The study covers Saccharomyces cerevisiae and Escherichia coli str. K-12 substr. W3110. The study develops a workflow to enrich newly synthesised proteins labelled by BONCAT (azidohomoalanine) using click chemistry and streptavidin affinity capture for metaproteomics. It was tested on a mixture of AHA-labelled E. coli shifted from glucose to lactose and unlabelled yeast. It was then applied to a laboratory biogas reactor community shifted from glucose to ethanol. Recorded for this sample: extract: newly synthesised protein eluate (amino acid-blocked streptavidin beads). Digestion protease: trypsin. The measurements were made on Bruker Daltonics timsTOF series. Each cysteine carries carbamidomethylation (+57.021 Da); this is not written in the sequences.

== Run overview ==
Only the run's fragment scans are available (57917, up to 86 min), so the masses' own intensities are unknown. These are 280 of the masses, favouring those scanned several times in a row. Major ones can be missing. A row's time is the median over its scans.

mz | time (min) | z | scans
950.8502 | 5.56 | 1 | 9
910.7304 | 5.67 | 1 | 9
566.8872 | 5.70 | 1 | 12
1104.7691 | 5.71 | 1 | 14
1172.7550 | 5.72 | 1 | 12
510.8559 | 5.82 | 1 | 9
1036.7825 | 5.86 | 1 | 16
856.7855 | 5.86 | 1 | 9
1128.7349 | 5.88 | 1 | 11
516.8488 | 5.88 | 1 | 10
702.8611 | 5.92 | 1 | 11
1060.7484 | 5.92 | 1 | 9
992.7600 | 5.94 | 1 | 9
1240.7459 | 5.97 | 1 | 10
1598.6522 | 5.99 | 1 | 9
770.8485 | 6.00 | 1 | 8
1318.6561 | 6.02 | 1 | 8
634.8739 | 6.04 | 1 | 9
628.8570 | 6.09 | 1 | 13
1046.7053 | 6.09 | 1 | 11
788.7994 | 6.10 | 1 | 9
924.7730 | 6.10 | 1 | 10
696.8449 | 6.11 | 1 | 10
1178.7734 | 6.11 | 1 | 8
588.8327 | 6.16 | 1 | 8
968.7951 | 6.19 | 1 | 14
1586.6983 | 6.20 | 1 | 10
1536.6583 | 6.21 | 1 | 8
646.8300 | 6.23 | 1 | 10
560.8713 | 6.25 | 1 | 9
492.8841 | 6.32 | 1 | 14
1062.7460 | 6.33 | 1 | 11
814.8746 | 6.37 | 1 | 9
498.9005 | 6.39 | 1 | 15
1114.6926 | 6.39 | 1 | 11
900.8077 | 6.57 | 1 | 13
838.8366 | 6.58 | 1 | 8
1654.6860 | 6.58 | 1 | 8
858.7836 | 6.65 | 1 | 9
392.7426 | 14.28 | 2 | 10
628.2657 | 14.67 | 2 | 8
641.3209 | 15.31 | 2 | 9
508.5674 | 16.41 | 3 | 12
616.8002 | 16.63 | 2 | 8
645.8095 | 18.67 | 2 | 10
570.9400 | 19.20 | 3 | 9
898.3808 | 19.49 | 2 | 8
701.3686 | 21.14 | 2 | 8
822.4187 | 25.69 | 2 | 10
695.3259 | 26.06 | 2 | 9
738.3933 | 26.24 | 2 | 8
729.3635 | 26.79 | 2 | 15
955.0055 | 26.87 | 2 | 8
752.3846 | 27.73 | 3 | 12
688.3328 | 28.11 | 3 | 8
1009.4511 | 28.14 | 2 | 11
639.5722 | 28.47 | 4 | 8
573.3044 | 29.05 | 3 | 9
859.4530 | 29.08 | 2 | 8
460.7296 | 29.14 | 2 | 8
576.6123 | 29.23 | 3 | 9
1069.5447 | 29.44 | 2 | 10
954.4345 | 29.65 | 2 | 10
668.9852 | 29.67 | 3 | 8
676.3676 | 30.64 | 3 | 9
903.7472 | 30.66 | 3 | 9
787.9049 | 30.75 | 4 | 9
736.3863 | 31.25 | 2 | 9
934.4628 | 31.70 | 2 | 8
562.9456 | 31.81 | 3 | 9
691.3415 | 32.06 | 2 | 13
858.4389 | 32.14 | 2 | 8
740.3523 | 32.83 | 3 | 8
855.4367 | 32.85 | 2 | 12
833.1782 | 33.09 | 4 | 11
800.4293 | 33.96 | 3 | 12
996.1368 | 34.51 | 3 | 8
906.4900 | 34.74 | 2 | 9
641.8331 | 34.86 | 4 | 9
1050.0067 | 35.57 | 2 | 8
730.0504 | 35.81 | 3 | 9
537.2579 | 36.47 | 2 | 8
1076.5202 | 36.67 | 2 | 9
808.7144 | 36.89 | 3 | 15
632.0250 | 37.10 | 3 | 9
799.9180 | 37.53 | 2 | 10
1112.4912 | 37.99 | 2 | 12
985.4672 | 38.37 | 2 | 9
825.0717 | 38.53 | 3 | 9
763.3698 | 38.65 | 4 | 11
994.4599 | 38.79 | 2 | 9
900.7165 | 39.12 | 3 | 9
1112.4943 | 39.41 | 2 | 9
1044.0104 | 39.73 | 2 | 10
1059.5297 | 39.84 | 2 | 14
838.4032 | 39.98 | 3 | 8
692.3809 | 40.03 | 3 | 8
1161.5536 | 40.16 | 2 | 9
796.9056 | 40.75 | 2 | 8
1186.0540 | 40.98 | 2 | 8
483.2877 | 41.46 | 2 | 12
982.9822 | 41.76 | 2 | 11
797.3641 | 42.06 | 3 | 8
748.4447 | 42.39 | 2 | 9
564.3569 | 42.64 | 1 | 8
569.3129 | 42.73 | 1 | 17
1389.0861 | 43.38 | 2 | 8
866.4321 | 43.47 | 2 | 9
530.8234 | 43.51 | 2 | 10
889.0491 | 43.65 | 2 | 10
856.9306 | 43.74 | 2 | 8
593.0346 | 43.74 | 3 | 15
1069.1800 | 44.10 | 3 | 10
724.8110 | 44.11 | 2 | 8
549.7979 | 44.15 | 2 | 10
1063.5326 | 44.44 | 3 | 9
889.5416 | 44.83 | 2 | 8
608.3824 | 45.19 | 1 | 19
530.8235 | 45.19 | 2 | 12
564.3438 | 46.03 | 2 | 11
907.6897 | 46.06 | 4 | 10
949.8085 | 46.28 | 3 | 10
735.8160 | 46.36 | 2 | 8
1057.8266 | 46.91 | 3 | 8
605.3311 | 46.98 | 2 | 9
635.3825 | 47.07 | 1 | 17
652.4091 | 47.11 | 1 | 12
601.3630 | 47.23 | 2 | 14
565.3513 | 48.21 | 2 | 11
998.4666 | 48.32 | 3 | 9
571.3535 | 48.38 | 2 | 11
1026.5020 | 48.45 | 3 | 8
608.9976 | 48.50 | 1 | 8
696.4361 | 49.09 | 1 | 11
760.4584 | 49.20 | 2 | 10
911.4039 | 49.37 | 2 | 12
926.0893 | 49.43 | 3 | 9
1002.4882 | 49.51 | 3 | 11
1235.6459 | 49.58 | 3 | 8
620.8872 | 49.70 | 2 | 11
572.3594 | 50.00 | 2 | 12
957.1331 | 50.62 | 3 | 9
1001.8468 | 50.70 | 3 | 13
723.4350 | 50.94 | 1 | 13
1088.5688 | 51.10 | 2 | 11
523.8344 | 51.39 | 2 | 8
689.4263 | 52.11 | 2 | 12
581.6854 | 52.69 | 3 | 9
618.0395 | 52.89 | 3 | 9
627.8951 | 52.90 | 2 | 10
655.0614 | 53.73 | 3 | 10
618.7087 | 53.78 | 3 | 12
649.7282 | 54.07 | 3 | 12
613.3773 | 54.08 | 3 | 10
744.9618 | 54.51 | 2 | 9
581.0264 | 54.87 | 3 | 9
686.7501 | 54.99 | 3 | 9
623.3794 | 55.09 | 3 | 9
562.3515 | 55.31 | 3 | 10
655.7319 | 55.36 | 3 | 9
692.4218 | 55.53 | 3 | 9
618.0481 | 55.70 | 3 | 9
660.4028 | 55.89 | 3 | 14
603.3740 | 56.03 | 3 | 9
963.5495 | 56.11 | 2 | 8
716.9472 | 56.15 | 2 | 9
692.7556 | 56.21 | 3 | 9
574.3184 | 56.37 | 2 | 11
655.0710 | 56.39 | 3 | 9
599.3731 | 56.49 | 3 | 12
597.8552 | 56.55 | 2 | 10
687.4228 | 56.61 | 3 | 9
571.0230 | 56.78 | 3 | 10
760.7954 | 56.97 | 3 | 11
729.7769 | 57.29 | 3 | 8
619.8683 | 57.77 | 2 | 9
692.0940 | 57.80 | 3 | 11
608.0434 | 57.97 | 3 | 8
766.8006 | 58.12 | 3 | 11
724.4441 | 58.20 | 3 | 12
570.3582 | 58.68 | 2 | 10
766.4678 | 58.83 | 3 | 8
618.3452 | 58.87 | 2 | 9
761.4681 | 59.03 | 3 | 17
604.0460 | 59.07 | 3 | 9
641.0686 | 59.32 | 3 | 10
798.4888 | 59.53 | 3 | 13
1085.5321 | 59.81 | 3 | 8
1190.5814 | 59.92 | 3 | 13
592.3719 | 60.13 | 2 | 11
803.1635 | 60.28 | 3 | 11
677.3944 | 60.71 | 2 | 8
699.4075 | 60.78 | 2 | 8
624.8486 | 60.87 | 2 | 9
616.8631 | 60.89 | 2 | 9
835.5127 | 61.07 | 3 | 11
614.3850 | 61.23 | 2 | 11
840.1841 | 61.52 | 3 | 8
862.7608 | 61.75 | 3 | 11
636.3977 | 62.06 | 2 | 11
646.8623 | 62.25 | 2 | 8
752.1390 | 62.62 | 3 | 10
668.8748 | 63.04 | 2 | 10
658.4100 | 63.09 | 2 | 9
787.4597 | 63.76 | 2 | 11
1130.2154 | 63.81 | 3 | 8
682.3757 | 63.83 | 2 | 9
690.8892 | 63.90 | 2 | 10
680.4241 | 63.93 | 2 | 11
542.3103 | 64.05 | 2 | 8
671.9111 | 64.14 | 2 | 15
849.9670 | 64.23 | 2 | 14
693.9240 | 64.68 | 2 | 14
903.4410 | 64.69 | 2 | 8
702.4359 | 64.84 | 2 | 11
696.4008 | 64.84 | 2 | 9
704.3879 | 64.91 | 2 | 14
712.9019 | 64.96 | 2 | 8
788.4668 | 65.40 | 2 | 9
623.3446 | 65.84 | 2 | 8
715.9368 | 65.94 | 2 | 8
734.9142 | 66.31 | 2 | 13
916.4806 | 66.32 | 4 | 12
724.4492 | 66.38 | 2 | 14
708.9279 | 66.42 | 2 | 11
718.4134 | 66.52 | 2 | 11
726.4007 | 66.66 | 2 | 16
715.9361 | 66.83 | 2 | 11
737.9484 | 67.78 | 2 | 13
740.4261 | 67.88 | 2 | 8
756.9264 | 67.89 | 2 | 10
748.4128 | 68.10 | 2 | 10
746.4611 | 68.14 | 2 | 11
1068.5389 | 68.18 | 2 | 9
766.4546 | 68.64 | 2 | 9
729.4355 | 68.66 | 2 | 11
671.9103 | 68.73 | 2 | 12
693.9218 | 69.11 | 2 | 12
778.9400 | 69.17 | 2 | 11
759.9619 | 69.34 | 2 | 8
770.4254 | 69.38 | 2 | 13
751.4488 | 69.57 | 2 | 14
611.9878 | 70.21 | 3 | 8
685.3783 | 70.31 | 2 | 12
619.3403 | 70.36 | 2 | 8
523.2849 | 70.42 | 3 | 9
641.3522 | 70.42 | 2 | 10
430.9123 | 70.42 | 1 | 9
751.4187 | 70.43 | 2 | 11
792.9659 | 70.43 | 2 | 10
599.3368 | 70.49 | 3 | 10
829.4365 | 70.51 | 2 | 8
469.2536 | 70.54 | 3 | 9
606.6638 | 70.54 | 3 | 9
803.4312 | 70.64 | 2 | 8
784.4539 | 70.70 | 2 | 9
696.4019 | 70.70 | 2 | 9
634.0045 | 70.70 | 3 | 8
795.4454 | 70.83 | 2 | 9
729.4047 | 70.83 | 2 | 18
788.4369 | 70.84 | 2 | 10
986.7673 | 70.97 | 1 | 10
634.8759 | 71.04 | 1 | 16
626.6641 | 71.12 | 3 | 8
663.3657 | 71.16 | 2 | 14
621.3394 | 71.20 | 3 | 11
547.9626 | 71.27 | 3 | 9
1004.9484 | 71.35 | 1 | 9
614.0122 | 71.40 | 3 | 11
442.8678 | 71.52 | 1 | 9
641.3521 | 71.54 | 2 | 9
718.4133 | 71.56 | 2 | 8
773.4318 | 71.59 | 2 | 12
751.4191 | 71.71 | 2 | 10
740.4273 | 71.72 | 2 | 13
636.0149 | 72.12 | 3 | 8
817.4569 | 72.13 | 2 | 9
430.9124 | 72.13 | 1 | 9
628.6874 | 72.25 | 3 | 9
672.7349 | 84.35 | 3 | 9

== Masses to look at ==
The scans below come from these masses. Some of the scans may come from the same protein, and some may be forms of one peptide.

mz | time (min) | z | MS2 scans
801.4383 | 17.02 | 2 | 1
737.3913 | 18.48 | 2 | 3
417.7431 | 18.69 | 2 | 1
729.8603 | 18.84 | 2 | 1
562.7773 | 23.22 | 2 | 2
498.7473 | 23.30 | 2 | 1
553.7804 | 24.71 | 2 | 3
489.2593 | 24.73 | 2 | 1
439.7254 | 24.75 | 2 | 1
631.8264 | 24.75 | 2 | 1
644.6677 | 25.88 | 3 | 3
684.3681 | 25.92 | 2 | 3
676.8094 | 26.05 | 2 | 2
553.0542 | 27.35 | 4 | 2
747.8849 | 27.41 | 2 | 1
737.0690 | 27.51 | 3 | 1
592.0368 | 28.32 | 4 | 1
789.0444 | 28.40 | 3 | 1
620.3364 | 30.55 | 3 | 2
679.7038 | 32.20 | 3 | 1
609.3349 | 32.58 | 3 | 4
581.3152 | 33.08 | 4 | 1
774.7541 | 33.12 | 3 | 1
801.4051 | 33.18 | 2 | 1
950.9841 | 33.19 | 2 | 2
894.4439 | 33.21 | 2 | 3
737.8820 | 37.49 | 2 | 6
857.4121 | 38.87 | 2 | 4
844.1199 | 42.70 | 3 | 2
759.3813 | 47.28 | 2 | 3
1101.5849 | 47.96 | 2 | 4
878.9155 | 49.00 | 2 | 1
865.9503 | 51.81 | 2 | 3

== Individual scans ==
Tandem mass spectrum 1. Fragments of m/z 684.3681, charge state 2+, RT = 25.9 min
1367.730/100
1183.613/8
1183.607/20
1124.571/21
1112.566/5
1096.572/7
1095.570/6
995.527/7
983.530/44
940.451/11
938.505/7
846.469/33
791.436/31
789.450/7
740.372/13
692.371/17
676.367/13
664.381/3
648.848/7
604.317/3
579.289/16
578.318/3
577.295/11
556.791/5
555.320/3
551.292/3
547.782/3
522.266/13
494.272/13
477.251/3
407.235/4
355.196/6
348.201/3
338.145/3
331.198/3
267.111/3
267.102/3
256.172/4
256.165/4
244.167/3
Suggested sequence: ALAEHGIVFGEPK (confidence 99%)
Protein: Dihydrolipoyl dehydrogenase (lpdA, P0A9P2)
Peak assignments: y(2) = 244.167, b(3) = 256.165, internal AEH = 338.145, y(3)-18 = 355.196, a(5) = 494.272, b(5) = 522.266, y(10)-18^2+ = 547.782, a(6) = 551.292, y(10)^2+ = 556.791, y(5) = 577.295, b(6) = 579.289, y(12)^2+ = 648.848, a(7) = 664.381, y(6) = 676.367, b(7) = 692.371, y(7) = 789.450, b(8) = 791.436, y(8) = 846.469, b(9) = 938.505, y(9) = 983.530, b(10) = 995.527, a(11) = 1096.572, y(10) = 1112.566, b(11) = 1124.571, y(11) = 1183.613, p = 1367.730

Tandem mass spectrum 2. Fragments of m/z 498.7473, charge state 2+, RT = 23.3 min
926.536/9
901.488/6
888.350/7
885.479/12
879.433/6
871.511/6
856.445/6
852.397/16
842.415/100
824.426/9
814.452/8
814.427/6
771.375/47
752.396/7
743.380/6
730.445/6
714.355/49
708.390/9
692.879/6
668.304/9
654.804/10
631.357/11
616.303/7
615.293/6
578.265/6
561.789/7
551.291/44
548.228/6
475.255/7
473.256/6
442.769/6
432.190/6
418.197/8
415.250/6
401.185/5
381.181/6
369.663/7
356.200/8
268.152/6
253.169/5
Suggested sequence: GPAGYSAAFR (confidence 90%)
Protein: Dihydrolipoyl dehydrogenase (lpdA, P0A9P2)
Peak assignments: y(5) = 551.291, y(6) = 714.355, y(7) = 771.375, y(8) = 842.415

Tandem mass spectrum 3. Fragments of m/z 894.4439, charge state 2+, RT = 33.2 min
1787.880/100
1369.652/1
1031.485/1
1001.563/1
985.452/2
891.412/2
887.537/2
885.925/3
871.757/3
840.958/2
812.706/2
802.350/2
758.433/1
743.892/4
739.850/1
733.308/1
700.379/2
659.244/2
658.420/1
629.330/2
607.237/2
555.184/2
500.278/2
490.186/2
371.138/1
Suggested sequence: WDSTDALELKEVPER (confidence 90%)
Protein: Dihydrolipoyl dehydrogenase (lpdA, P0A9P2)
Peak assignments: b(3)-18 = 371.138, b(4) = 490.186, y(4) = 500.278, y(5) = 629.330, y(12)^2+ = 700.379, y(13)^2+ = 743.892, p-17^2+ = 885.925, b(9) = 1031.485, b(12)-18 = 1369.652, p = 1787.880

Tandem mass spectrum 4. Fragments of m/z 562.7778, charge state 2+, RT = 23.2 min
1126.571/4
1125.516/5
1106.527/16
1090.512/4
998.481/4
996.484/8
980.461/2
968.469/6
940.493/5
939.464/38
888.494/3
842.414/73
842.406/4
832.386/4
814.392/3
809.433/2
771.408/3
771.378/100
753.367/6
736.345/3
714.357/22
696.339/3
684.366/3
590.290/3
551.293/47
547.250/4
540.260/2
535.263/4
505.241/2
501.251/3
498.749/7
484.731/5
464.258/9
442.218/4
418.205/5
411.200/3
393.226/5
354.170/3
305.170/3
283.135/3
Against scan 2, the neutral mass is about 128.06 Da heavier. Shared peaks include that scan's y(5), y(6), y(7) and y(8).
Suggested sequence: GAGPAGYSAAFR (confidence 99%)
Protein: Dihydrolipoyl dehydrogenase (lpdA, P0A9P2)
Peak assignments: b(4) = 283.135, y(3) = 393.226, b(6) = 411.200, y(4) = 464.258, y(10)^2+ = 498.749, internal PAGYSA = 547.250, y(5) = 551.293, y(6)-18 = 696.339, y(6) = 714.357, y(7)-18 = 753.367, y(7) = 771.378, y(8) = 842.414, y(9) = 939.464, y(10) = 996.484

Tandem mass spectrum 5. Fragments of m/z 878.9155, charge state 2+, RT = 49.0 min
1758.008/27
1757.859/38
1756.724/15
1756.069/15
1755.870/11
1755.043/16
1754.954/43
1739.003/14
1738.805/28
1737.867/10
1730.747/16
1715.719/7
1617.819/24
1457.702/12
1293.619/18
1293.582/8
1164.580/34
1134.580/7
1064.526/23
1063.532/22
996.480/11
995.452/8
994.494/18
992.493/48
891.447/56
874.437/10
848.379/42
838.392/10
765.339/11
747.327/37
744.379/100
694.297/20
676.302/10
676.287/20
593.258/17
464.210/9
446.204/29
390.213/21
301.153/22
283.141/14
Suggested sequence: (+43.01)-GISYETATFPWAASGR (confidence 85%)
Protein: Dihydrolipoyl dehydrogenase (lpdA, P0A9P2)
Peak assignments: b(3)-18 = 283.141, b(3) = 301.153, y(4) = 390.213, b(4)-18 = 446.204, b(4) = 464.210, b(5) = 593.258, b(6)-18 = 676.287, b(6) = 694.297, y(7) = 744.379, b(7)-18 = 747.327, b(7) = 765.339, b(8)-18 = 848.379, y(8)-17 = 874.437, y(8) = 891.447, y(9) = 992.493, b(9)-18 = 995.452, y(10) = 1063.532, y(10) isotope = 1064.526, y(11) = 1164.580, y(12) = 1293.619

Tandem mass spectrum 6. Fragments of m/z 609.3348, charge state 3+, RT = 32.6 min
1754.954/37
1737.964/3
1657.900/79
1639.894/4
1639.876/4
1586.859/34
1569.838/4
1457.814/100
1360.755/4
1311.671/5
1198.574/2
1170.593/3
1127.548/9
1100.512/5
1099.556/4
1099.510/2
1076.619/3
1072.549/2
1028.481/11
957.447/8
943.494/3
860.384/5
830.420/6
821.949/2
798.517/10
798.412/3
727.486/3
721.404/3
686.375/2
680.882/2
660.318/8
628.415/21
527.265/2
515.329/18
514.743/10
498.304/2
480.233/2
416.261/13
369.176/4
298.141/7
Suggested sequence: APAEPQRYDAVLVAIGR (confidence 99%)
Protein: Dihydrolipoyl dehydrogenase (lpdA, P0A9P2)
Peak assignments: internal PAE = 298.141, b(4) = 369.176, y(4) = 416.261, y(5)-17 = 498.304, b(9)^2+ = 514.743, y(5) = 515.329, y(6) = 628.415, y(12)^2+ = 680.882, y(7) = 727.486, y(8) = 798.517, b(9) = 1028.481, y(10) = 1076.619, b(10) = 1099.510, a(11) = 1170.593, b(11) = 1198.574, b(12) = 1311.671, y(12) = 1360.755, y(13) = 1457.814, y(14)-17 = 1569.838, y(14) = 1586.859, y(15)-18 = 1639.894, y(15) = 1657.900, y(16) = 1754.954

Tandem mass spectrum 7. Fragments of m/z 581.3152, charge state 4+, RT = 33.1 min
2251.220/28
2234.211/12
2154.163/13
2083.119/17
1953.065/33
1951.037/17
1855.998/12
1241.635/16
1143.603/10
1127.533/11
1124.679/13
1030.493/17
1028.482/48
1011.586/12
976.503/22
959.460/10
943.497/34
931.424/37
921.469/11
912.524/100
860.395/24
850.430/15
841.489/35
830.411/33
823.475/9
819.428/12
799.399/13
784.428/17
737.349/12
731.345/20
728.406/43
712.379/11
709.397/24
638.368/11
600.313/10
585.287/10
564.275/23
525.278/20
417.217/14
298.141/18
Compared with scan 6, the neutral mass is about 496.25 Da heavier. Shared peaks include scan 6's b(9). Moved by the same mass: that scan's y(4) to 912.524 (y(9) here), y(5) to 1011.586 (y(10) here), y(6) to 1124.679 (y(11) here), y(14) to 2083.119 (y(19) here), y(15) to 2154.163 (y(20) here).
Suggested sequence: APAEPQRYDAVLVAIGRVPN(+0.98)GK (confidence 75%)
Protein: Dihydrolipoyl dehydrogenase (lpdA, P0A9P2), if the peptide is right
Peak assignments: internal PAE = 298.141, y(7) = 728.406, internal PQRYDA = 731.345, y(8) = 841.489, y(9) = 912.524, y(10) = 1011.586, b(9) = 1028.482, y(11) = 1124.679, y(19) = 2083.119, y(20) = 2154.163, y(21)-17 = 2234.211, y(21) = 2251.220

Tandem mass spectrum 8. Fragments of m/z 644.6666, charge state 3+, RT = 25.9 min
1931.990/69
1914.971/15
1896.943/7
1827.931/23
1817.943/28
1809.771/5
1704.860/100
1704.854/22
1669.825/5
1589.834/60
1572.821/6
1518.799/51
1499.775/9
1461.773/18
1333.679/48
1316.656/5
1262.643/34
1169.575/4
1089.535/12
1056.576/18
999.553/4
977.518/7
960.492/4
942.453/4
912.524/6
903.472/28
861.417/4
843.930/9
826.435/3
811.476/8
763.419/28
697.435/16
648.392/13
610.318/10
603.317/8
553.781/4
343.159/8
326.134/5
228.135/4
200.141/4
Suggested sequence: NLDAGKAGVEVDDRGFIR (confidence 99%)
Protein: Dihydrolipoyl dehydrogenase (lpdA, P0A9P2)
Peak assignments: a(2) = 200.141, b(2) = 228.135, b(3)-17 = 326.134, b(3) = 343.159, y(9)^2+ = 553.781, y(10)^2+ = 603.317, y(5) = 648.392, y(6) = 763.419, b(9) = 826.435, y(16)-18^2+ = 843.930, y(7)-17 = 861.417, y(8)-17 = 960.492, y(8) = 977.518, y(9)-17 = 1089.535, b(12) = 1169.575, y(11) = 1262.643, y(12)-17 = 1316.656, y(12) = 1333.679, y(13) = 1461.773, y(14) = 1518.799, y(15)-17 = 1572.821, y(15) = 1589.834, y(16) = 1704.860, y(17) = 1817.943, p = 1931.990

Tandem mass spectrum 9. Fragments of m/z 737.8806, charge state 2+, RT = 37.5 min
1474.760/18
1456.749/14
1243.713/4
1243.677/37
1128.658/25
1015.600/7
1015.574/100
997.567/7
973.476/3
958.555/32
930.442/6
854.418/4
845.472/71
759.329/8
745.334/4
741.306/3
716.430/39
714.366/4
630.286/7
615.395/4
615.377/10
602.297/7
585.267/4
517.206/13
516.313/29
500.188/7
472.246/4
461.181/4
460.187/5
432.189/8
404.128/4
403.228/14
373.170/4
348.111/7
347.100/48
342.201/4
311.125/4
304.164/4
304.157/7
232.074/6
Suggested sequence: CADLGLETVIVER (confidence 99%)
Protein: Dihydrolipoyl dehydrogenase (lpdA, P0A9P2)
Peak assignments: b(2) = 232.074, y(2) = 304.164, internal IVE = 342.201, b(3) = 347.100, y(3) = 403.228, a(4) = 432.189, b(4) = 460.187, y(4) = 516.313, b(5) = 517.206, a(6) = 602.297, y(5) = 615.377, b(6) = 630.286, y(6) = 716.430, b(7) = 759.329, y(7) = 845.472, y(8) = 958.555, y(9)-18 = 997.567, y(9) = 1015.574, y(10) = 1128.658, y(11) = 1243.677, p = 1474.760

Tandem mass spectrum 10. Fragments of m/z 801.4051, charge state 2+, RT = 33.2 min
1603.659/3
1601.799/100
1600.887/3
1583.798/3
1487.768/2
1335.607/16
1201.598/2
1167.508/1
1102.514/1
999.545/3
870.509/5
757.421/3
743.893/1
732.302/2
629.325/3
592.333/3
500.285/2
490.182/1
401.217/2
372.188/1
Compared with scan 3, the neutral mass is about 186.08 Da lighter. Recurring here: that scan's y(4), y(5) and y(13)^2+.
Suggested sequence: DSTDALELKEVPER (confidence 99%)
Protein: Dihydrolipoyl dehydrogenase (lpdA, P0A9P2)
Peak assignments: y(3) = 401.217, b(5) = 490.182, y(4) = 500.285, y(10)^2+ = 592.333, y(5) = 629.325, b(7) = 732.302, y(13)^2+ = 743.893, y(6) = 757.421, y(7) = 870.509, y(8) = 999.545, b(10) = 1102.514, b(11) = 1201.598, p = 1601.799

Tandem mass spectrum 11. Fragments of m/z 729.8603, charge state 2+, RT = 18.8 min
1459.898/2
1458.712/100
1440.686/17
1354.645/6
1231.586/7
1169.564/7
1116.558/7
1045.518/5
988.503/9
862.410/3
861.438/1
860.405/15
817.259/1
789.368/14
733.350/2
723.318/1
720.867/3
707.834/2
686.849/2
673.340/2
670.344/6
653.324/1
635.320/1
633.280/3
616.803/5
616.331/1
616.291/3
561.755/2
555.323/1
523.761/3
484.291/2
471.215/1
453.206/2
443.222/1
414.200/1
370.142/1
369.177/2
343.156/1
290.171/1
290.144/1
Against scan 8, this peptide measures about 473.27 Da lighter. The peaks in common include that scan's b(3) and b(12). Moved by the same mass: scan 8's y(6) to 290.144 (y(2) here), y(11) to 789.368 (y(7) here), y(12) to 860.405 (y(8) here), y(13) to 988.503 (y(9) here), y(14) to 1045.518 (y(10) here).
Suggested sequence: NLDAGKAGVEVDDR (confidence 99%)
Protein: Dihydrolipoyl dehydrogenase (lpdA, P0A9P2)
Peak assignments: y(2) = 290.144, b(3) = 343.156, b(4) = 414.200, a(5) = 443.222, b(5)-18 = 453.206, b(5) = 471.215, y(12)^2+ = 616.291, y(5) = 633.280, b(7)-17 = 653.324, b(7) = 670.344, y(7) = 789.368, y(8) = 860.405, y(9) = 988.503, y(10) = 1045.518, y(11) = 1116.558, b(12) = 1169.564, y(12) = 1231.586, p = 1458.712

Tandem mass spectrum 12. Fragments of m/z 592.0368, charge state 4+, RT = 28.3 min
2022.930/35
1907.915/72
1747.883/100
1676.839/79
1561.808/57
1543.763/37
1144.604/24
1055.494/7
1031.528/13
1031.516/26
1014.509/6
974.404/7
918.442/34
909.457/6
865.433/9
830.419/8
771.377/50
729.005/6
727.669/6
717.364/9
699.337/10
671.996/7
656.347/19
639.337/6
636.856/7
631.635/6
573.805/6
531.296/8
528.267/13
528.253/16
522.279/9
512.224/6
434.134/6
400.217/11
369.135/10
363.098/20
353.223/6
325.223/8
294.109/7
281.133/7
Suggested sequence: AIASDCADGMTKLIFDKESHR (confidence 99%)
Protein: Dihydrolipoyl dehydrogenase (lpdA, P0A9P2)
Peak assignments: internal SDC = 363.098, internal ASDC = 434.134, y(4) = 528.253, y(10)^2+ = 636.856, y(5) = 656.347, y(19)^3+ = 727.669, y(6) = 771.377, y(14)-17^2+ = 830.419, y(15)-18^2+ = 865.433, y(7) = 918.442, y(8)-17 = 1014.509, y(8) = 1031.528, y(18)^2+ = 1055.494, y(9) = 1144.604, y(13) = 1561.808, y(14) = 1676.839, y(15) = 1747.883, y(16) = 1907.915, y(17) = 2022.930

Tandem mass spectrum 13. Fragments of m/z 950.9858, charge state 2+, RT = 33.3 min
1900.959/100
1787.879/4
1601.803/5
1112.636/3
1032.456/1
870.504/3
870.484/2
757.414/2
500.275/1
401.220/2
Relative to scan 10, the neutral mass is about 299.16 Da heavier. Shared peaks include scan 10's y(3), y(4), y(6) and y(7).
Suggested sequence: IWDSTDALELKEVPER (confidence 90%)
Protein: Dihydrolipoyl dehydrogenase (lpdA, P0A9P2)
Peak assignments: y(3) = 401.220, y(4) = 500.275, y(6) = 757.414, y(7) = 870.504, y(9) = 1112.636, y(14) = 1601.803, y(15) = 1787.879, p = 1900.959

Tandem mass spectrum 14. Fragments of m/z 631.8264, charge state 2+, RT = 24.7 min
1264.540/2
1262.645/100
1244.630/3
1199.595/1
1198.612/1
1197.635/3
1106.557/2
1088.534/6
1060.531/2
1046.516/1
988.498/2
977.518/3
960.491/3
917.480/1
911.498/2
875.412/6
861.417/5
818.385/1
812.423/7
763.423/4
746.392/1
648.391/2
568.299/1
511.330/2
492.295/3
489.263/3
Compared with scan 8, this peptide measures about 669.34 Da lighter. The peaks in common include that scan's y(5), y(6) and y(8).
Suggested sequence: GVEVDDRGFIR (confidence 99%)
Protein: Dihydrolipoyl dehydrogenase (lpdA, P0A9P2)
Peak assignments: y(8)^2+ = 489.263, y(4) = 492.295, y(5) = 648.391, y(6)-17 = 746.392, y(6) = 763.423, y(7)-17 = 861.417, y(8)-17 = 960.491, y(8) = 977.518, b(10) = 1088.534, y(9) = 1106.557, p = 1262.645

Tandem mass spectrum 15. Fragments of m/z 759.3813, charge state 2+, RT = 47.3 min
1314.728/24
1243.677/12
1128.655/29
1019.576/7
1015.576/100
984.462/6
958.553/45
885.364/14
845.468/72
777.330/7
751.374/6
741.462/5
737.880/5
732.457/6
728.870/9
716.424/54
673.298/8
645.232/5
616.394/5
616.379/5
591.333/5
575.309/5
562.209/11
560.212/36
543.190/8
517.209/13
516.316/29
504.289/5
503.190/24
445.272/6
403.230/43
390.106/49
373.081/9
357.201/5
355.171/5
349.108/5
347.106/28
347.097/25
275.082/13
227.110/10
Against scan 9, this peptide measures about 43.00 Da heavier. Recurring here: scan 9's y(3), y(4), y(6), y(7), y(8), y(9), y(10) and y(11). Moved by the same mass: scan 9's b(2) to 275.082, b(3) to 390.106, b(4) to 503.190, b(5) to 560.212, b(6) to 673.298.
Suggested sequence: (+43.01)-CADLGLETVIVER (confidence 90%)
Protein: Dihydrolipoyl dehydrogenase (lpdA, P0A9P2)
Peak assignments: b(2) = 275.082, b(3) = 390.106, y(3) = 403.230, b(4) = 503.190, y(4) = 516.316, b(5) = 560.212, b(6) = 673.298, y(6) = 716.424, y(7) = 845.468, b(8)-18 = 885.364, y(8) = 958.553, b(9)-18 = 984.462, y(9) = 1015.576, y(10) = 1128.655, y(11) = 1243.677, y(12) = 1314.728

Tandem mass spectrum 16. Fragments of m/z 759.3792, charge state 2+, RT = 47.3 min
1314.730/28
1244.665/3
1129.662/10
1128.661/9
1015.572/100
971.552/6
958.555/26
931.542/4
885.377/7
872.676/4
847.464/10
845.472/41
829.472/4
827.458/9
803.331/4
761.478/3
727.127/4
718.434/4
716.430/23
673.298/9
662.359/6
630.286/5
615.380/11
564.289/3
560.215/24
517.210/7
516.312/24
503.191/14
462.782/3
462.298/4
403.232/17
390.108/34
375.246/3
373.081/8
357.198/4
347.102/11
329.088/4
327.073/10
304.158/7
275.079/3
Same precursor as scan 15 and at about the same time. The peaks in common include scan 15's y(3), y(4), y(6), y(7), y(8), y(9), y(10) and y(12).
Suggested sequence: (+43.01)-CADLGLETVIVER (confidence 90%)
Protein: Dihydrolipoyl dehydrogenase (lpdA, P0A9P2)
Peak assignments: b(2) = 275.079, y(2) = 304.158, b(3) = 390.108, y(3) = 403.232, b(4) = 503.191, y(4) = 516.312, b(5) = 560.215, y(5) = 615.380, b(6) = 673.298, y(6) = 716.430, y(7)-18 = 827.458, y(7) = 845.472, b(8)-18 = 885.377, y(8) = 958.555, y(9) = 1015.572, y(10) = 1128.661, y(10) isotope = 1129.662, y(12) = 1314.730

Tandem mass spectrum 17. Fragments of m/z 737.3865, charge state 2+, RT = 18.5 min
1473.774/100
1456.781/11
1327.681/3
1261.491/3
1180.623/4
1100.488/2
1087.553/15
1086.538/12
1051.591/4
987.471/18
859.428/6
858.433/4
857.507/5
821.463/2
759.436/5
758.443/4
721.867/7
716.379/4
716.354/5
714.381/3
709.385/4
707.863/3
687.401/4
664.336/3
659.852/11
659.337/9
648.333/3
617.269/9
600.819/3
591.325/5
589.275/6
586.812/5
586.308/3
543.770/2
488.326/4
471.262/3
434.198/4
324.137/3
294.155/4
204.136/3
Suggested sequence: GVHEGHVAAEVIAGK (confidence 90%)
Protein: Dihydrolipoyl dehydrogenase (lpdA, P0A9P2)
Peak assignments: y(2) = 204.136, b(3) = 294.155, b(11)^2+ = 543.770, b(6) = 617.269, y(13)^2+ = 659.337, b(14)^2+ = 664.336, y(7) = 687.401, b(7) = 716.354, y(8) = 758.443, y(9) = 857.507, b(9) = 858.433, b(10) = 987.471, y(11) = 1051.591, b(11) = 1086.538, y(12) = 1180.623, b(14) = 1327.681, p = 1473.774

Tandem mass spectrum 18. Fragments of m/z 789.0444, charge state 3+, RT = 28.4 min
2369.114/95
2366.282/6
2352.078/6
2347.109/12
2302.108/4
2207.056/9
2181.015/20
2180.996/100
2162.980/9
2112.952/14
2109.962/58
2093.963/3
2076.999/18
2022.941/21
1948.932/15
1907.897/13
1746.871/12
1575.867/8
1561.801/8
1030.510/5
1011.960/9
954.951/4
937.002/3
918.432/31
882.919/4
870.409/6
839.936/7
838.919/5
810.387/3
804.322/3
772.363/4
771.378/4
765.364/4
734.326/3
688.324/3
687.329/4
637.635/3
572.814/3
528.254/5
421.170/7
Same neutral mass as scan 12, at another charge and at about the same time. Recurring here: that scan's y(4), y(6), y(7), y(13), y(16) and y(17).
Suggested sequence: AIASDCADGMTKLIFDKESHR (confidence 99%)
Protein: Dihydrolipoyl dehydrogenase (lpdA, P0A9P2)
Peak assignments: y(4) = 528.254, y(9)^2+ = 572.814, y(20)^3+ = 765.364, y(6) = 771.378, b(8) = 804.322, y(14)^2+ = 838.919, y(7) = 918.432, y(17)^2+ = 1011.960, y(13) = 1561.801, y(16) = 1907.897, b(18)-18 = 1948.932, y(17) = 2022.941, y(18) = 2109.962, y(19)-18 = 2162.980, y(19) = 2181.015

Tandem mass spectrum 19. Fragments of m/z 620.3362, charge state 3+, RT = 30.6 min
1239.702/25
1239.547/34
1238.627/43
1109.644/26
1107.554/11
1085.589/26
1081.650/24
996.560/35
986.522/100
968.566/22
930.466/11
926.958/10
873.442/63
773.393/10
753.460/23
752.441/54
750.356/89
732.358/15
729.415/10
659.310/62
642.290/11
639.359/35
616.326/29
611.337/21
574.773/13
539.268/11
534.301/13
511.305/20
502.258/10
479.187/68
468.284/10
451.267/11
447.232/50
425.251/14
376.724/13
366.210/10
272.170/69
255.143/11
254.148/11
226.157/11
Suggested sequence: GSRPIQLPFIPHEDPR (confidence 90%)
Protein: Dihydrolipoyl dehydrogenase (lpdA, P0A9P2)
Peak assignments: y(2)-17 = 255.143, y(2) = 272.170, b(7)^2+ = 376.724, b(8)^2+ = 425.251, internal PHED = 479.187, b(5) = 511.305, b(6) = 639.359, y(6) = 750.356, b(7) = 752.441, a(9) = 968.566, b(9) = 996.560, a(10) = 1081.650, y(9) = 1107.554, b(10) = 1109.644

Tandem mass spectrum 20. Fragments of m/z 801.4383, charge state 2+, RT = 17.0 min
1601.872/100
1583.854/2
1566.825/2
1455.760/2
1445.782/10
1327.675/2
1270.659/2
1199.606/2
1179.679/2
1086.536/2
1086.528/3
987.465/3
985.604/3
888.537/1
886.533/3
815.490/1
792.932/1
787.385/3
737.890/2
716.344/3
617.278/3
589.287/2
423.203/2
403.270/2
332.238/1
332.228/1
Relative to scan 17, this peptide measures about 128.10 Da heavier. Shared peaks include that scan's b(6), b(7), b(10), b(11) and b(14). Shifted by that mass: scan 17's y(7) to 815.490 (y(8) here), y(8) to 886.533 (y(9) here), y(9) to 985.604 (y(10) here), y(11) to 1179.679 (y(12) here).
Suggested sequence: GVHEGHVAAEVIAGKK (confidence 99%)
Protein: Dihydrolipoyl dehydrogenase (lpdA, P0A9P2)
Peak assignments: y(3) = 332.228, y(4) = 403.270, b(4) = 423.203, a(6) = 589.287, b(6) = 617.278, b(7) = 716.344, b(8) = 787.385, p-17^2+ = 792.932, y(8) = 815.490, y(9) = 886.533, y(10) = 985.604, b(10) = 987.465, b(11) = 1086.536, y(12) = 1179.679, b(12) = 1199.606, b(13) = 1270.659, b(14) = 1327.675, y(14) = 1445.782, b(15) = 1455.760, p = 1601.872

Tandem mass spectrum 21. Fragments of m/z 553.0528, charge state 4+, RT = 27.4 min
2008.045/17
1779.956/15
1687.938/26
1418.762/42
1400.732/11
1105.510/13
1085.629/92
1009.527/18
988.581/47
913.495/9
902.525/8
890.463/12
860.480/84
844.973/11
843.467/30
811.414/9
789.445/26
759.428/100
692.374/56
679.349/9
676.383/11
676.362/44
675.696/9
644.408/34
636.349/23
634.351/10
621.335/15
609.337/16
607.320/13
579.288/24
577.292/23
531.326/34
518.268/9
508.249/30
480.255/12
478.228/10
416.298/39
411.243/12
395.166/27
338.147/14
Relative to scan 1, the neutral mass is about 841.46 Da heavier. Recurring here: that scan's b(6) and b(7). Moved by the same mass: that scan's y(2) to 1085.629 (y(9) here), y(5) to 1418.762 (y(12) here), y(8) to 1687.938 (y(15) here).
Suggested sequence: ALAEHGIVFGEPKTDIDKIR (confidence 99%)
Protein: Dihydrolipoyl dehydrogenase (lpdA, P0A9P2)
Peak assignments: internal AEH = 338.147, internal AEHG = 395.166, y(3) = 416.298, y(4) = 531.326, b(6) = 579.288, y(11)^2+ = 636.349, y(5) = 644.408, y(18)^3+ = 675.696, b(7) = 692.374, y(6) = 759.428, y(7) = 860.480, y(8) = 988.581, b(19)-17^2+ = 1009.527, y(9) = 1085.629, y(12) = 1418.762, y(15) = 1687.938, y(18)-17 = 2008.045

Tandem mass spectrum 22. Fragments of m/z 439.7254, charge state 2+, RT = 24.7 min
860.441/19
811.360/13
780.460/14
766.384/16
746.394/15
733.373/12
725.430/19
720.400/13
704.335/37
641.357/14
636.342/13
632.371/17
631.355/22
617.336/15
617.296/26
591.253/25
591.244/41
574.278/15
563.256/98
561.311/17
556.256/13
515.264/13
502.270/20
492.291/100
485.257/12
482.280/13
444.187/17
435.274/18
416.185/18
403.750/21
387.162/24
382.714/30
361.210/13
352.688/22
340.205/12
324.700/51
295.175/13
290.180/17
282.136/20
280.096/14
Suggested sequence: DDRGFIR (confidence 98%)
Protein: Dihydrolipoyl dehydrogenase (lpdA, P0A9P2)
Peak assignments: y(5)^2+ = 324.700, b(3) = 387.162, a(4) = 416.185, y(3) = 435.274, b(4) = 444.187, y(4) = 492.291, a(5) = 563.256, b(5) = 591.253, y(5)-17 = 631.355, b(6) = 704.335, y(6)-17 = 746.394

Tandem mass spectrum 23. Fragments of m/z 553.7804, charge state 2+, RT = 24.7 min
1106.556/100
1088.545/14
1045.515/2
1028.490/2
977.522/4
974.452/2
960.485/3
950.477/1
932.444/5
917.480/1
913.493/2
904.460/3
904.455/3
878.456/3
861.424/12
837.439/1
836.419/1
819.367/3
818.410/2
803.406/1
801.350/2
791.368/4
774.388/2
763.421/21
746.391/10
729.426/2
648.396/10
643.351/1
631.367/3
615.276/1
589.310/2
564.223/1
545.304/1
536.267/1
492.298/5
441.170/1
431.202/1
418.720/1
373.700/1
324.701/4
Against scan 14, this peptide measures about 156.09 Da lighter. Recurring here: scan 14's y(4), y(5), y(6) and y(8). Shifted by that mass: that scan's b(10) to 932.444 (b(8) here).
Suggested sequence: EVDDRGFIR (confidence 99%)
Protein: Dihydrolipoyl dehydrogenase (lpdA, P0A9P2)
Peak assignments: y(5)^2+ = 324.701, y(6)-17^2+ = 373.700, b(4)-18 = 441.170, y(4) = 492.298, b(5) = 615.276, y(5)-17 = 631.367, y(5) = 648.396, y(6)-17 = 746.391, y(6) = 763.421, a(7) = 791.368, b(7)-18 = 801.350, b(7) = 819.367, y(7)-17 = 861.424, y(7) = 878.456, a(8) = 904.455, b(8) = 932.444, y(8)-17 = 960.485, y(8) = 977.522, p = 1106.556

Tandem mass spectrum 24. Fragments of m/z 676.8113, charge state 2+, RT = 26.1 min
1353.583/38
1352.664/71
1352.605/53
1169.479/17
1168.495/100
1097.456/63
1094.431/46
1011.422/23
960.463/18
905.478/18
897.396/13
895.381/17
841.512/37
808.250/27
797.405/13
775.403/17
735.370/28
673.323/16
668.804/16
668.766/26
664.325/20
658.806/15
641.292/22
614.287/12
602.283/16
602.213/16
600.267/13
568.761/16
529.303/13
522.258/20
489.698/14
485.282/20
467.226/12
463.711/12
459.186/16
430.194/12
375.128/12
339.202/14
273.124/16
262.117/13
Suggested sequence: AIASDCADGMTKL (confidence 90%)
Protein: Dihydrolipoyl dehydrogenase (lpdA, P0A9P2)
Peak assignments: y(12)^2+ = 641.292, y(6) = 664.325, y(7) = 735.370, y(10) = 1097.456, y(11) = 1168.495, p = 1352.605

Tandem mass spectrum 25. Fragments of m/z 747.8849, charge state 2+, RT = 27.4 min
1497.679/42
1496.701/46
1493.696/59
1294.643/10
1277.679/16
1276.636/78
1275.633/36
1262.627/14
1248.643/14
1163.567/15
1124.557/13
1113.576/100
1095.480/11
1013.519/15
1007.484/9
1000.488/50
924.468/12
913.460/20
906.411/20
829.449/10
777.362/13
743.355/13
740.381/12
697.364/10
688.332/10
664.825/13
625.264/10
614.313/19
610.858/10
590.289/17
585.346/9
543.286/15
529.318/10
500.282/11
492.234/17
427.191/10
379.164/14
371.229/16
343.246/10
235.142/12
Suggested sequence: VTAVEAKEDGIYVT (confidence 90%)
Protein: Dihydrolipoyl dehydrogenase (lpdA, P0A9P2)
Peak assignments: b(4) = 371.229, b(10)-17^2+ = 492.234, y(8) = 924.468, b(10) = 1000.488, b(11) = 1113.576, y(10) = 1124.557, a(12) = 1248.643, b(12) = 1276.636, y(12) = 1294.643

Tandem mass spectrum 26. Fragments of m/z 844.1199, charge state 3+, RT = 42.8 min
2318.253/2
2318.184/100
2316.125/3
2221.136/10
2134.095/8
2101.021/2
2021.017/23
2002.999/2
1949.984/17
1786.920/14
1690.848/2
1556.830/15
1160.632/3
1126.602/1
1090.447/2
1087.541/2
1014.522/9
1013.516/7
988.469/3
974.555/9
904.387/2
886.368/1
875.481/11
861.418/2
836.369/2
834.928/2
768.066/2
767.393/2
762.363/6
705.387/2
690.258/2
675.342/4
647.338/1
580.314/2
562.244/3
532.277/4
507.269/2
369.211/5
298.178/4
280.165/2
Suggested sequence: VIPSIAYTEPEVAWVGLTEKEAK (confidence 90%)
Protein: Dihydrolipoyl dehydrogenase (lpdA, P0A9P2)
Peak assignments: internal IPS-18 = 280.165, internal IPS = 298.178, internal PSIA = 369.211, internal PSIAY = 532.277, y(6) = 705.387, y(15)-17^2+ = 834.928, y(8) = 875.481, y(9) = 974.555, y(10) = 1160.632, y(16) = 1786.920, y(17) = 1949.984, y(18)-18 = 2002.999, y(18) = 2021.017, y(19) = 2134.095, y(20) = 2221.136, y(21) = 2318.184

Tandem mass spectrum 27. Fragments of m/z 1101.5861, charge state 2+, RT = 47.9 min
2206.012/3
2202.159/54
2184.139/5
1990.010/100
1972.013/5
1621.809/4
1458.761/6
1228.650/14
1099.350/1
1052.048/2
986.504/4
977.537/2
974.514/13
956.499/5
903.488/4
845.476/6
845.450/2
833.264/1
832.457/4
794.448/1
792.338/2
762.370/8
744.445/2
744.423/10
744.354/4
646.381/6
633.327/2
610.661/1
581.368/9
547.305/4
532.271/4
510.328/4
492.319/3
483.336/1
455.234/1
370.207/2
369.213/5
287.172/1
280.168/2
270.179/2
Compared with scan 26, this peptide measures about 328.18 Da lighter. Moved by the same mass: that scan's y(8) to 547.305 (y(5) here), y(9) to 646.381 (y(6) here), y(10) to 832.457 (y(7) here), y(16) to 1458.761 (y(13) here), y(17) to 1621.809 (y(14) here).
Suggested sequence: VIPSIAYTEPEVAWVGLTEK (confidence 99%)
Protein: Dihydrolipoyl dehydrogenase (lpdA, P0A9P2)
Peak assignments: internal VGL = 270.179, internal PSIA = 369.213, b(5)-18 = 492.319, b(5) = 510.328, y(5) = 547.305, b(6) = 581.368, internal PSIAYT = 633.327, y(6) = 646.381, b(7) = 744.423, y(7) = 832.457, b(8) = 845.476, y(8) = 903.488, b(9)-18 = 956.499, b(9) = 974.514, y(18)-18^2+ = 986.504, y(19)^2+ = 1052.048, y(11) = 1228.650, y(13) = 1458.761, y(14) = 1621.809, y(18)-18 = 1972.013, y(18) = 1990.010, p = 2202.159

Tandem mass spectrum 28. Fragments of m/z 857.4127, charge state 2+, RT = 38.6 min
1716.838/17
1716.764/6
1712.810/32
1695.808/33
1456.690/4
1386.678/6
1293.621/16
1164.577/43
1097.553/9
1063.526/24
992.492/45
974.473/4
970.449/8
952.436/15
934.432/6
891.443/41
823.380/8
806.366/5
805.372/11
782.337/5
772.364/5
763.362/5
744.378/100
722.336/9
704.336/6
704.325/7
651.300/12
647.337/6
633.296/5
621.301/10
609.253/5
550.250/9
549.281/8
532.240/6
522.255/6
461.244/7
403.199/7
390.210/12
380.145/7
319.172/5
Relative to scan 5, the neutral mass is about 43.01 Da lighter. Shared peaks include that scan's y(4), y(7), y(8), y(9), y(10), y(11) and y(12). Shifted by that mass: scan 5's b(5) to 550.250, b(6) to 651.300, b(7) to 722.336.
Suggested sequence: GISYETATFPWAASGR (confidence 99%)
Protein: Dihydrolipoyl dehydrogenase (lpdA, P0A9P2)
Peak assignments: y(3) = 319.172, internal SYE = 380.145, y(4) = 390.210, b(4)-18 = 403.199, y(5) = 461.244, a(5) = 522.255, b(5)-18 = 532.240, b(5) = 550.250, b(6)-18 = 633.296, b(6) = 651.300, b(7)-18 = 704.325, b(7) = 722.336, y(7) = 744.378, y(14)-18^2+ = 763.362, y(14)^2+ = 772.364, b(8)-18 = 805.372, b(8) = 823.380, y(8) = 891.443, b(9)-18 = 952.436, b(9) = 970.449, y(9)-18 = 974.473, y(9) = 992.492, y(10) = 1063.526, y(11) = 1164.577, y(12) = 1293.621, y(13) = 1456.690

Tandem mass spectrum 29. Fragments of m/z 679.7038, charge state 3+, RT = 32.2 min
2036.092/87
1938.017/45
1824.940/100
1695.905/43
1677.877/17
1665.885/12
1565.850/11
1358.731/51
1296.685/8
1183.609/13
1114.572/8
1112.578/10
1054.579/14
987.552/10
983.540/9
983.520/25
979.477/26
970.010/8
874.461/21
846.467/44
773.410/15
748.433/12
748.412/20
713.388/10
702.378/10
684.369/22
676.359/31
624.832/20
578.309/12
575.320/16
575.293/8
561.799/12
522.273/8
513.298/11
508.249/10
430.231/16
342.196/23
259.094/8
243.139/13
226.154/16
Against scan 1, the neutral mass is about 669.37 Da heavier. The peaks in common include that scan's y(6), y(8), y(9), y(10) and y(11).
Suggested sequence: VIEEAKALAEHGIVFGEPK (confidence 99%)
Protein: Dihydrolipoyl dehydrogenase (lpdA, P0A9P2)
Peak assignments: y(2)-18 = 226.154, internal EE = 259.094, b(3) = 342.196, y(4) = 430.231, b(12)^2+ = 624.832, y(6) = 676.359, y(13)^2+ = 684.369, y(14)^2+ = 748.412, y(8) = 846.467, y(9) = 983.540, b(10) = 1054.579, y(10) = 1112.578, y(11) = 1183.609, y(12) = 1296.685, y(16)-18 = 1677.877, y(16) = 1695.905, y(17) = 1824.940, y(18) = 1938.017
Another precursor seems to contribute: IEEITAEIEVGR, 2+, precursor 679.86. Ions: y(6) = 702.378, y(7) = 773.410, y(8) = 874.461, y(9) = 987.552

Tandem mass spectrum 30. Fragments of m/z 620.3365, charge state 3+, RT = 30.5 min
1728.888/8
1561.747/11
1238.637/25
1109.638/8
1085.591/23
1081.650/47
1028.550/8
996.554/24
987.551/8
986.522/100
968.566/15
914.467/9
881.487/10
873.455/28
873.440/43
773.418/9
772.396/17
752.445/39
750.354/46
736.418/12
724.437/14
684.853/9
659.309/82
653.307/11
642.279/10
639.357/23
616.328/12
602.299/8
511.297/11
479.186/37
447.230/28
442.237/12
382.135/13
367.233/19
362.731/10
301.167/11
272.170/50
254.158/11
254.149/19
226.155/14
The same precursor as scan 19 and at about the same time. Shared peaks include that scan's b(5), b(6), b(7), b(9), b(10), y(2) and y(6).
Suggested sequence: GSRPIQLPFIPHEDPR (confidence 99%)
Protein: Dihydrolipoyl dehydrogenase (lpdA, P0A9P2)
Peak assignments: y(2) = 272.170, b(3) = 301.167, internal HED = 382.135, internal PHED = 479.186, b(5) = 511.297, b(6) = 639.357, y(5) = 653.307, y(6) = 750.354, b(7) = 752.445, a(9) = 968.566, b(9) = 996.554, a(10) = 1081.650, b(10) = 1109.638

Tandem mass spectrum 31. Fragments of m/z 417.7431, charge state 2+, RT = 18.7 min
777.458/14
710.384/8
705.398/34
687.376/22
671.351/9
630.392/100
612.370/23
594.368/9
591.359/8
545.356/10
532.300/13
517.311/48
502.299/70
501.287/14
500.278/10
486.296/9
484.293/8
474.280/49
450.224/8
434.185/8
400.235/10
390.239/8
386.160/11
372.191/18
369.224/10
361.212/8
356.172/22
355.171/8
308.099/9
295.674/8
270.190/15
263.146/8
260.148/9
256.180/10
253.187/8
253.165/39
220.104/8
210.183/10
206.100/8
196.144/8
Suggested sequence: GFIRVDK (confidence 95%)
Protein: Dihydrolipoyl dehydrogenase (lpdA, P0A9P2)
Peak assignments: y(3) = 361.212, b(4) = 474.280, y(4)-17 = 500.278, y(4) = 517.311, y(5) = 630.392, b(6)-17 = 671.351, y(6) = 777.458

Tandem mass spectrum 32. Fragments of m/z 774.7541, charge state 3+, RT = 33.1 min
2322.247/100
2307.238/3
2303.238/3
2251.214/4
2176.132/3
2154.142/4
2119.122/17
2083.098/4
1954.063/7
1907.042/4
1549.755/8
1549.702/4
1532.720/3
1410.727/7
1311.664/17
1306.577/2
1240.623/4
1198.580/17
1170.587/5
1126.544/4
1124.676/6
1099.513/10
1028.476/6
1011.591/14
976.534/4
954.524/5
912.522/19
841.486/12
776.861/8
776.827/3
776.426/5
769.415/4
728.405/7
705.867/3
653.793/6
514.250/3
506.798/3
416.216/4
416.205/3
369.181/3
Relative to scan 6, the neutral mass is about 496.26 Da heavier. Recurring here: scan 6's b(9), b(10), b(11) and b(12). Moved by the same mass: scan 6's y(4) to 912.522 (y(9) here), y(5) to 1011.591 (y(10) here), y(6) to 1124.676 (y(11) here), y(13) to 1954.063 (y(18) here), y(15) to 2154.142 (y(20) here).
Suggested sequence: APAEPQRYDAVLVAIGRVPN(+0.98)GK (confidence 90%)
Protein: Dihydrolipoyl dehydrogenase (lpdA, P0A9P2)
Peak assignments: y(4) = 416.216, b(13)^2+ = 705.867, y(7) = 728.405, y(8) = 841.486, y(9) = 912.522, y(10) = 1011.591, b(9) = 1028.476, b(10) = 1099.513, y(11) = 1124.676, a(11) = 1170.587, b(11) = 1198.580, b(12) = 1311.664, b(13) = 1410.727, b(18) = 1907.042, y(18) = 1954.063, b(20) = 2119.122, y(20) = 2154.142, b(21) = 2176.132, y(21) = 2251.214, p = 2322.247

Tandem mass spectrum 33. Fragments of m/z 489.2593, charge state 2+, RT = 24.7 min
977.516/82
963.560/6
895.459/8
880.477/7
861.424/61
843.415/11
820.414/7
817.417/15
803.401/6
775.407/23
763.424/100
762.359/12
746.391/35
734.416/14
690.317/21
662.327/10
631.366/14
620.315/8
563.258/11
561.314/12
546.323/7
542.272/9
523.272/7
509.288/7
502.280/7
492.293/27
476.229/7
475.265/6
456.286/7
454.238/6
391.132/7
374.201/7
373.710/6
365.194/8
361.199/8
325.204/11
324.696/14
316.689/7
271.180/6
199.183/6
Relative to scan 22, the neutral mass is about 99.07 Da heavier. Shared peaks include scan 22's y(4) and y(5)^2+. Shifted by that mass: that scan's b(5) to 690.317 (b(6) here), b(6) to 803.401 (b(7) here).
Suggested sequence: VDDRGFIR (confidence 99%)
Protein: Dihydrolipoyl dehydrogenase (lpdA, P0A9P2)
Peak assignments: y(2)-17 = 271.180, y(5)^2+ = 324.696, internal RGF = 361.199, y(4)-17 = 475.265, y(4) = 492.293, y(5)-17 = 631.366, a(6) = 662.327, b(6) = 690.317, y(6)-17 = 746.391, y(6) = 763.424, a(7) = 775.407, b(7) = 803.401, y(7)-17 = 861.424, p = 977.516

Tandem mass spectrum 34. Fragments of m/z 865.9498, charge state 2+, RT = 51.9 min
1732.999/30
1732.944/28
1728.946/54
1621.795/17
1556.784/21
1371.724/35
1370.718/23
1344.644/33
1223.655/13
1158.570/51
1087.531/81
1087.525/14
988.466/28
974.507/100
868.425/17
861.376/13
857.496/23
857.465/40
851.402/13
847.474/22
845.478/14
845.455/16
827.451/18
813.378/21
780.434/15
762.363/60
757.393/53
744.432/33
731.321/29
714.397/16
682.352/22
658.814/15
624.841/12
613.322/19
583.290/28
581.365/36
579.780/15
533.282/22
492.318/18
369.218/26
Compared with scan 27, this peptide measures about 471.27 Da lighter. The peaks in common include scan 27's b(6), b(7), b(8) and b(9). Moved by the same mass: that scan's y(11) to 757.393 (y(7) here).
Suggested sequence: VIPSIAYTEPEVAWVG (confidence 90%)
Protein: Dihydrolipoyl dehydrogenase (lpdA, P0A9P2)
Peak assignments: b(5)-18 = 492.318, b(6) = 581.365, internal PEVAW = 583.290, internal PEVAWV = 682.352, b(7) = 744.432, y(7) = 757.393, b(8)-18 = 827.451, b(8) = 845.478, y(8)-18 = 868.425, b(9) = 974.507, b(13) = 1370.718, b(13) isotope = 1371.724, b(14) = 1556.784

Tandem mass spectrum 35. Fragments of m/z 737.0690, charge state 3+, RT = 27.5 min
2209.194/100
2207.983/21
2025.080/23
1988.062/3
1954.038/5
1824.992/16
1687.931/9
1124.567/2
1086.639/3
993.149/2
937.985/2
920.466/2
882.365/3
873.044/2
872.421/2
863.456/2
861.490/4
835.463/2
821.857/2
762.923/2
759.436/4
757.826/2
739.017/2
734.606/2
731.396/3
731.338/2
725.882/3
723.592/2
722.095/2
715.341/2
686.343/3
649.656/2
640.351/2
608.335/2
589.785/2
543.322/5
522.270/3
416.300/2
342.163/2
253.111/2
Same neutral mass as scan 21, at another charge and at about the same time. Shared peaks include that scan's y(3), y(6) and y(15).
Suggested sequence: ALAEHGIVFGEPKTDIDKIR (confidence 90%)
Protein: Dihydrolipoyl dehydrogenase (lpdA, P0A9P2)
Peak assignments: y(3) = 416.300, b(5) = 522.270, y(9)^2+ = 543.322, b(14)^2+ = 725.882, p-17^3+ = 731.396, y(6) = 759.436, y(15)-18^2+ = 835.463, b(11) = 1124.567, y(15) = 1687.931, y(16) = 1824.992, y(17) = 1954.038, y(18) = 2025.080, p = 2209.194

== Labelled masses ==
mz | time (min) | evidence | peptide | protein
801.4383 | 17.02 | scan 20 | GVHEGHVAAEVIAGKK | lpdA
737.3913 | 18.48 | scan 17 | GVHEGHVAAEVIAGK | lpdA
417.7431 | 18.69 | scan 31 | GFIRVDK | lpdA
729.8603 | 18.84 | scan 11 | NLDAGKAGVEVDDR | lpdA
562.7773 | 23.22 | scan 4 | GAGPAGYSAAFR | lpdA
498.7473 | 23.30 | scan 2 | GPAGYSAAFR | lpdA
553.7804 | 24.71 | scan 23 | EVDDRGFIR | lpdA
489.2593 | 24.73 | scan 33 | VDDRGFIR | lpdA
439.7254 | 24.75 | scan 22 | DDRGFIR | lpdA
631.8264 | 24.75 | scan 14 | GVEVDDRGFIR | lpdA
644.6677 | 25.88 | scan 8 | NLDAGKAGVEVDDRGFIR | lpdA
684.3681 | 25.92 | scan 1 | ALAEHGIVFGEPK | lpdA
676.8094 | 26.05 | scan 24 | AIASDCADGMTKL | lpdA
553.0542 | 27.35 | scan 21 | ALAEHGIVFGEPKTDIDKIR | lpdA
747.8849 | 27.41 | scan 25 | VTAVEAKEDGIYVT | lpdA
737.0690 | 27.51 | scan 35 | ALAEHGIVFGEPKTDIDKIR | lpdA
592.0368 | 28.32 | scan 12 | AIASDCADGMTKLIFDKESHR | lpdA
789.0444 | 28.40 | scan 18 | AIASDCADGMTKLIFDKESHR | lpdA
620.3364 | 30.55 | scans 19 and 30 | GSRPIQLPFIPHEDPR | lpdA
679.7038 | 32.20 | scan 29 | VIEEAKALAEHGIVFGEPK | lpdA
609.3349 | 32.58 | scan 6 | APAEPQRYDAVLVAIGR | lpdA
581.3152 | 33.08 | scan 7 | APAEPQRYDAVLVAIGRVPN(+0.98)GK (uncertain) | lpdA, if the peptide is right
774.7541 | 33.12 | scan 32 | APAEPQRYDAVLVAIGRVPN(+0.98)GK | lpdA
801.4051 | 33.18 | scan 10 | DSTDALELKEVPER | lpdA
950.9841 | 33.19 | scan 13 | IWDSTDALELKEVPER | lpdA
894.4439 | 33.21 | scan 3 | WDSTDALELKEVPER | lpdA
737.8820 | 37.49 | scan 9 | CADLGLETVIVER | lpdA
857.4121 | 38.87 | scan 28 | GISYETATFPWAASGR | lpdA
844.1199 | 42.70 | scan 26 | VIPSIAYTEPEVAWVGLTEKEAK | lpdA
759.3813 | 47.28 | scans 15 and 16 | (+43.01)-CADLGLETVIVER | lpdA
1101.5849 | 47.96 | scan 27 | VIPSIAYTEPEVAWVGLTEK | lpdA
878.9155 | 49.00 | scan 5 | (+43.01)-GISYETATFPWAASGR | lpdA
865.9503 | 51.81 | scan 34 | VIPSIAYTEPEVAWVG | lpdA

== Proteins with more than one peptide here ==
- Scans 1, 2, 3, 4, 5, 6, 8, 9, 10, 11, 12, 13, 14, 15, 16, 17, 18, 19, 20, 21, 22, 23, 24, 25, 26, 27, 28, 29, 30, 31, 32, 33, 34 and 35: 28 peptides of Dihydrolipoyl dehydrogenase (lpdA, P0A9P2). These scans cover residues 13-37, 62-87, 146-177, 238-251, 257-299, 324-339, 346-368 and 371-407 of its 474 residues. Scan 7 may belong here too.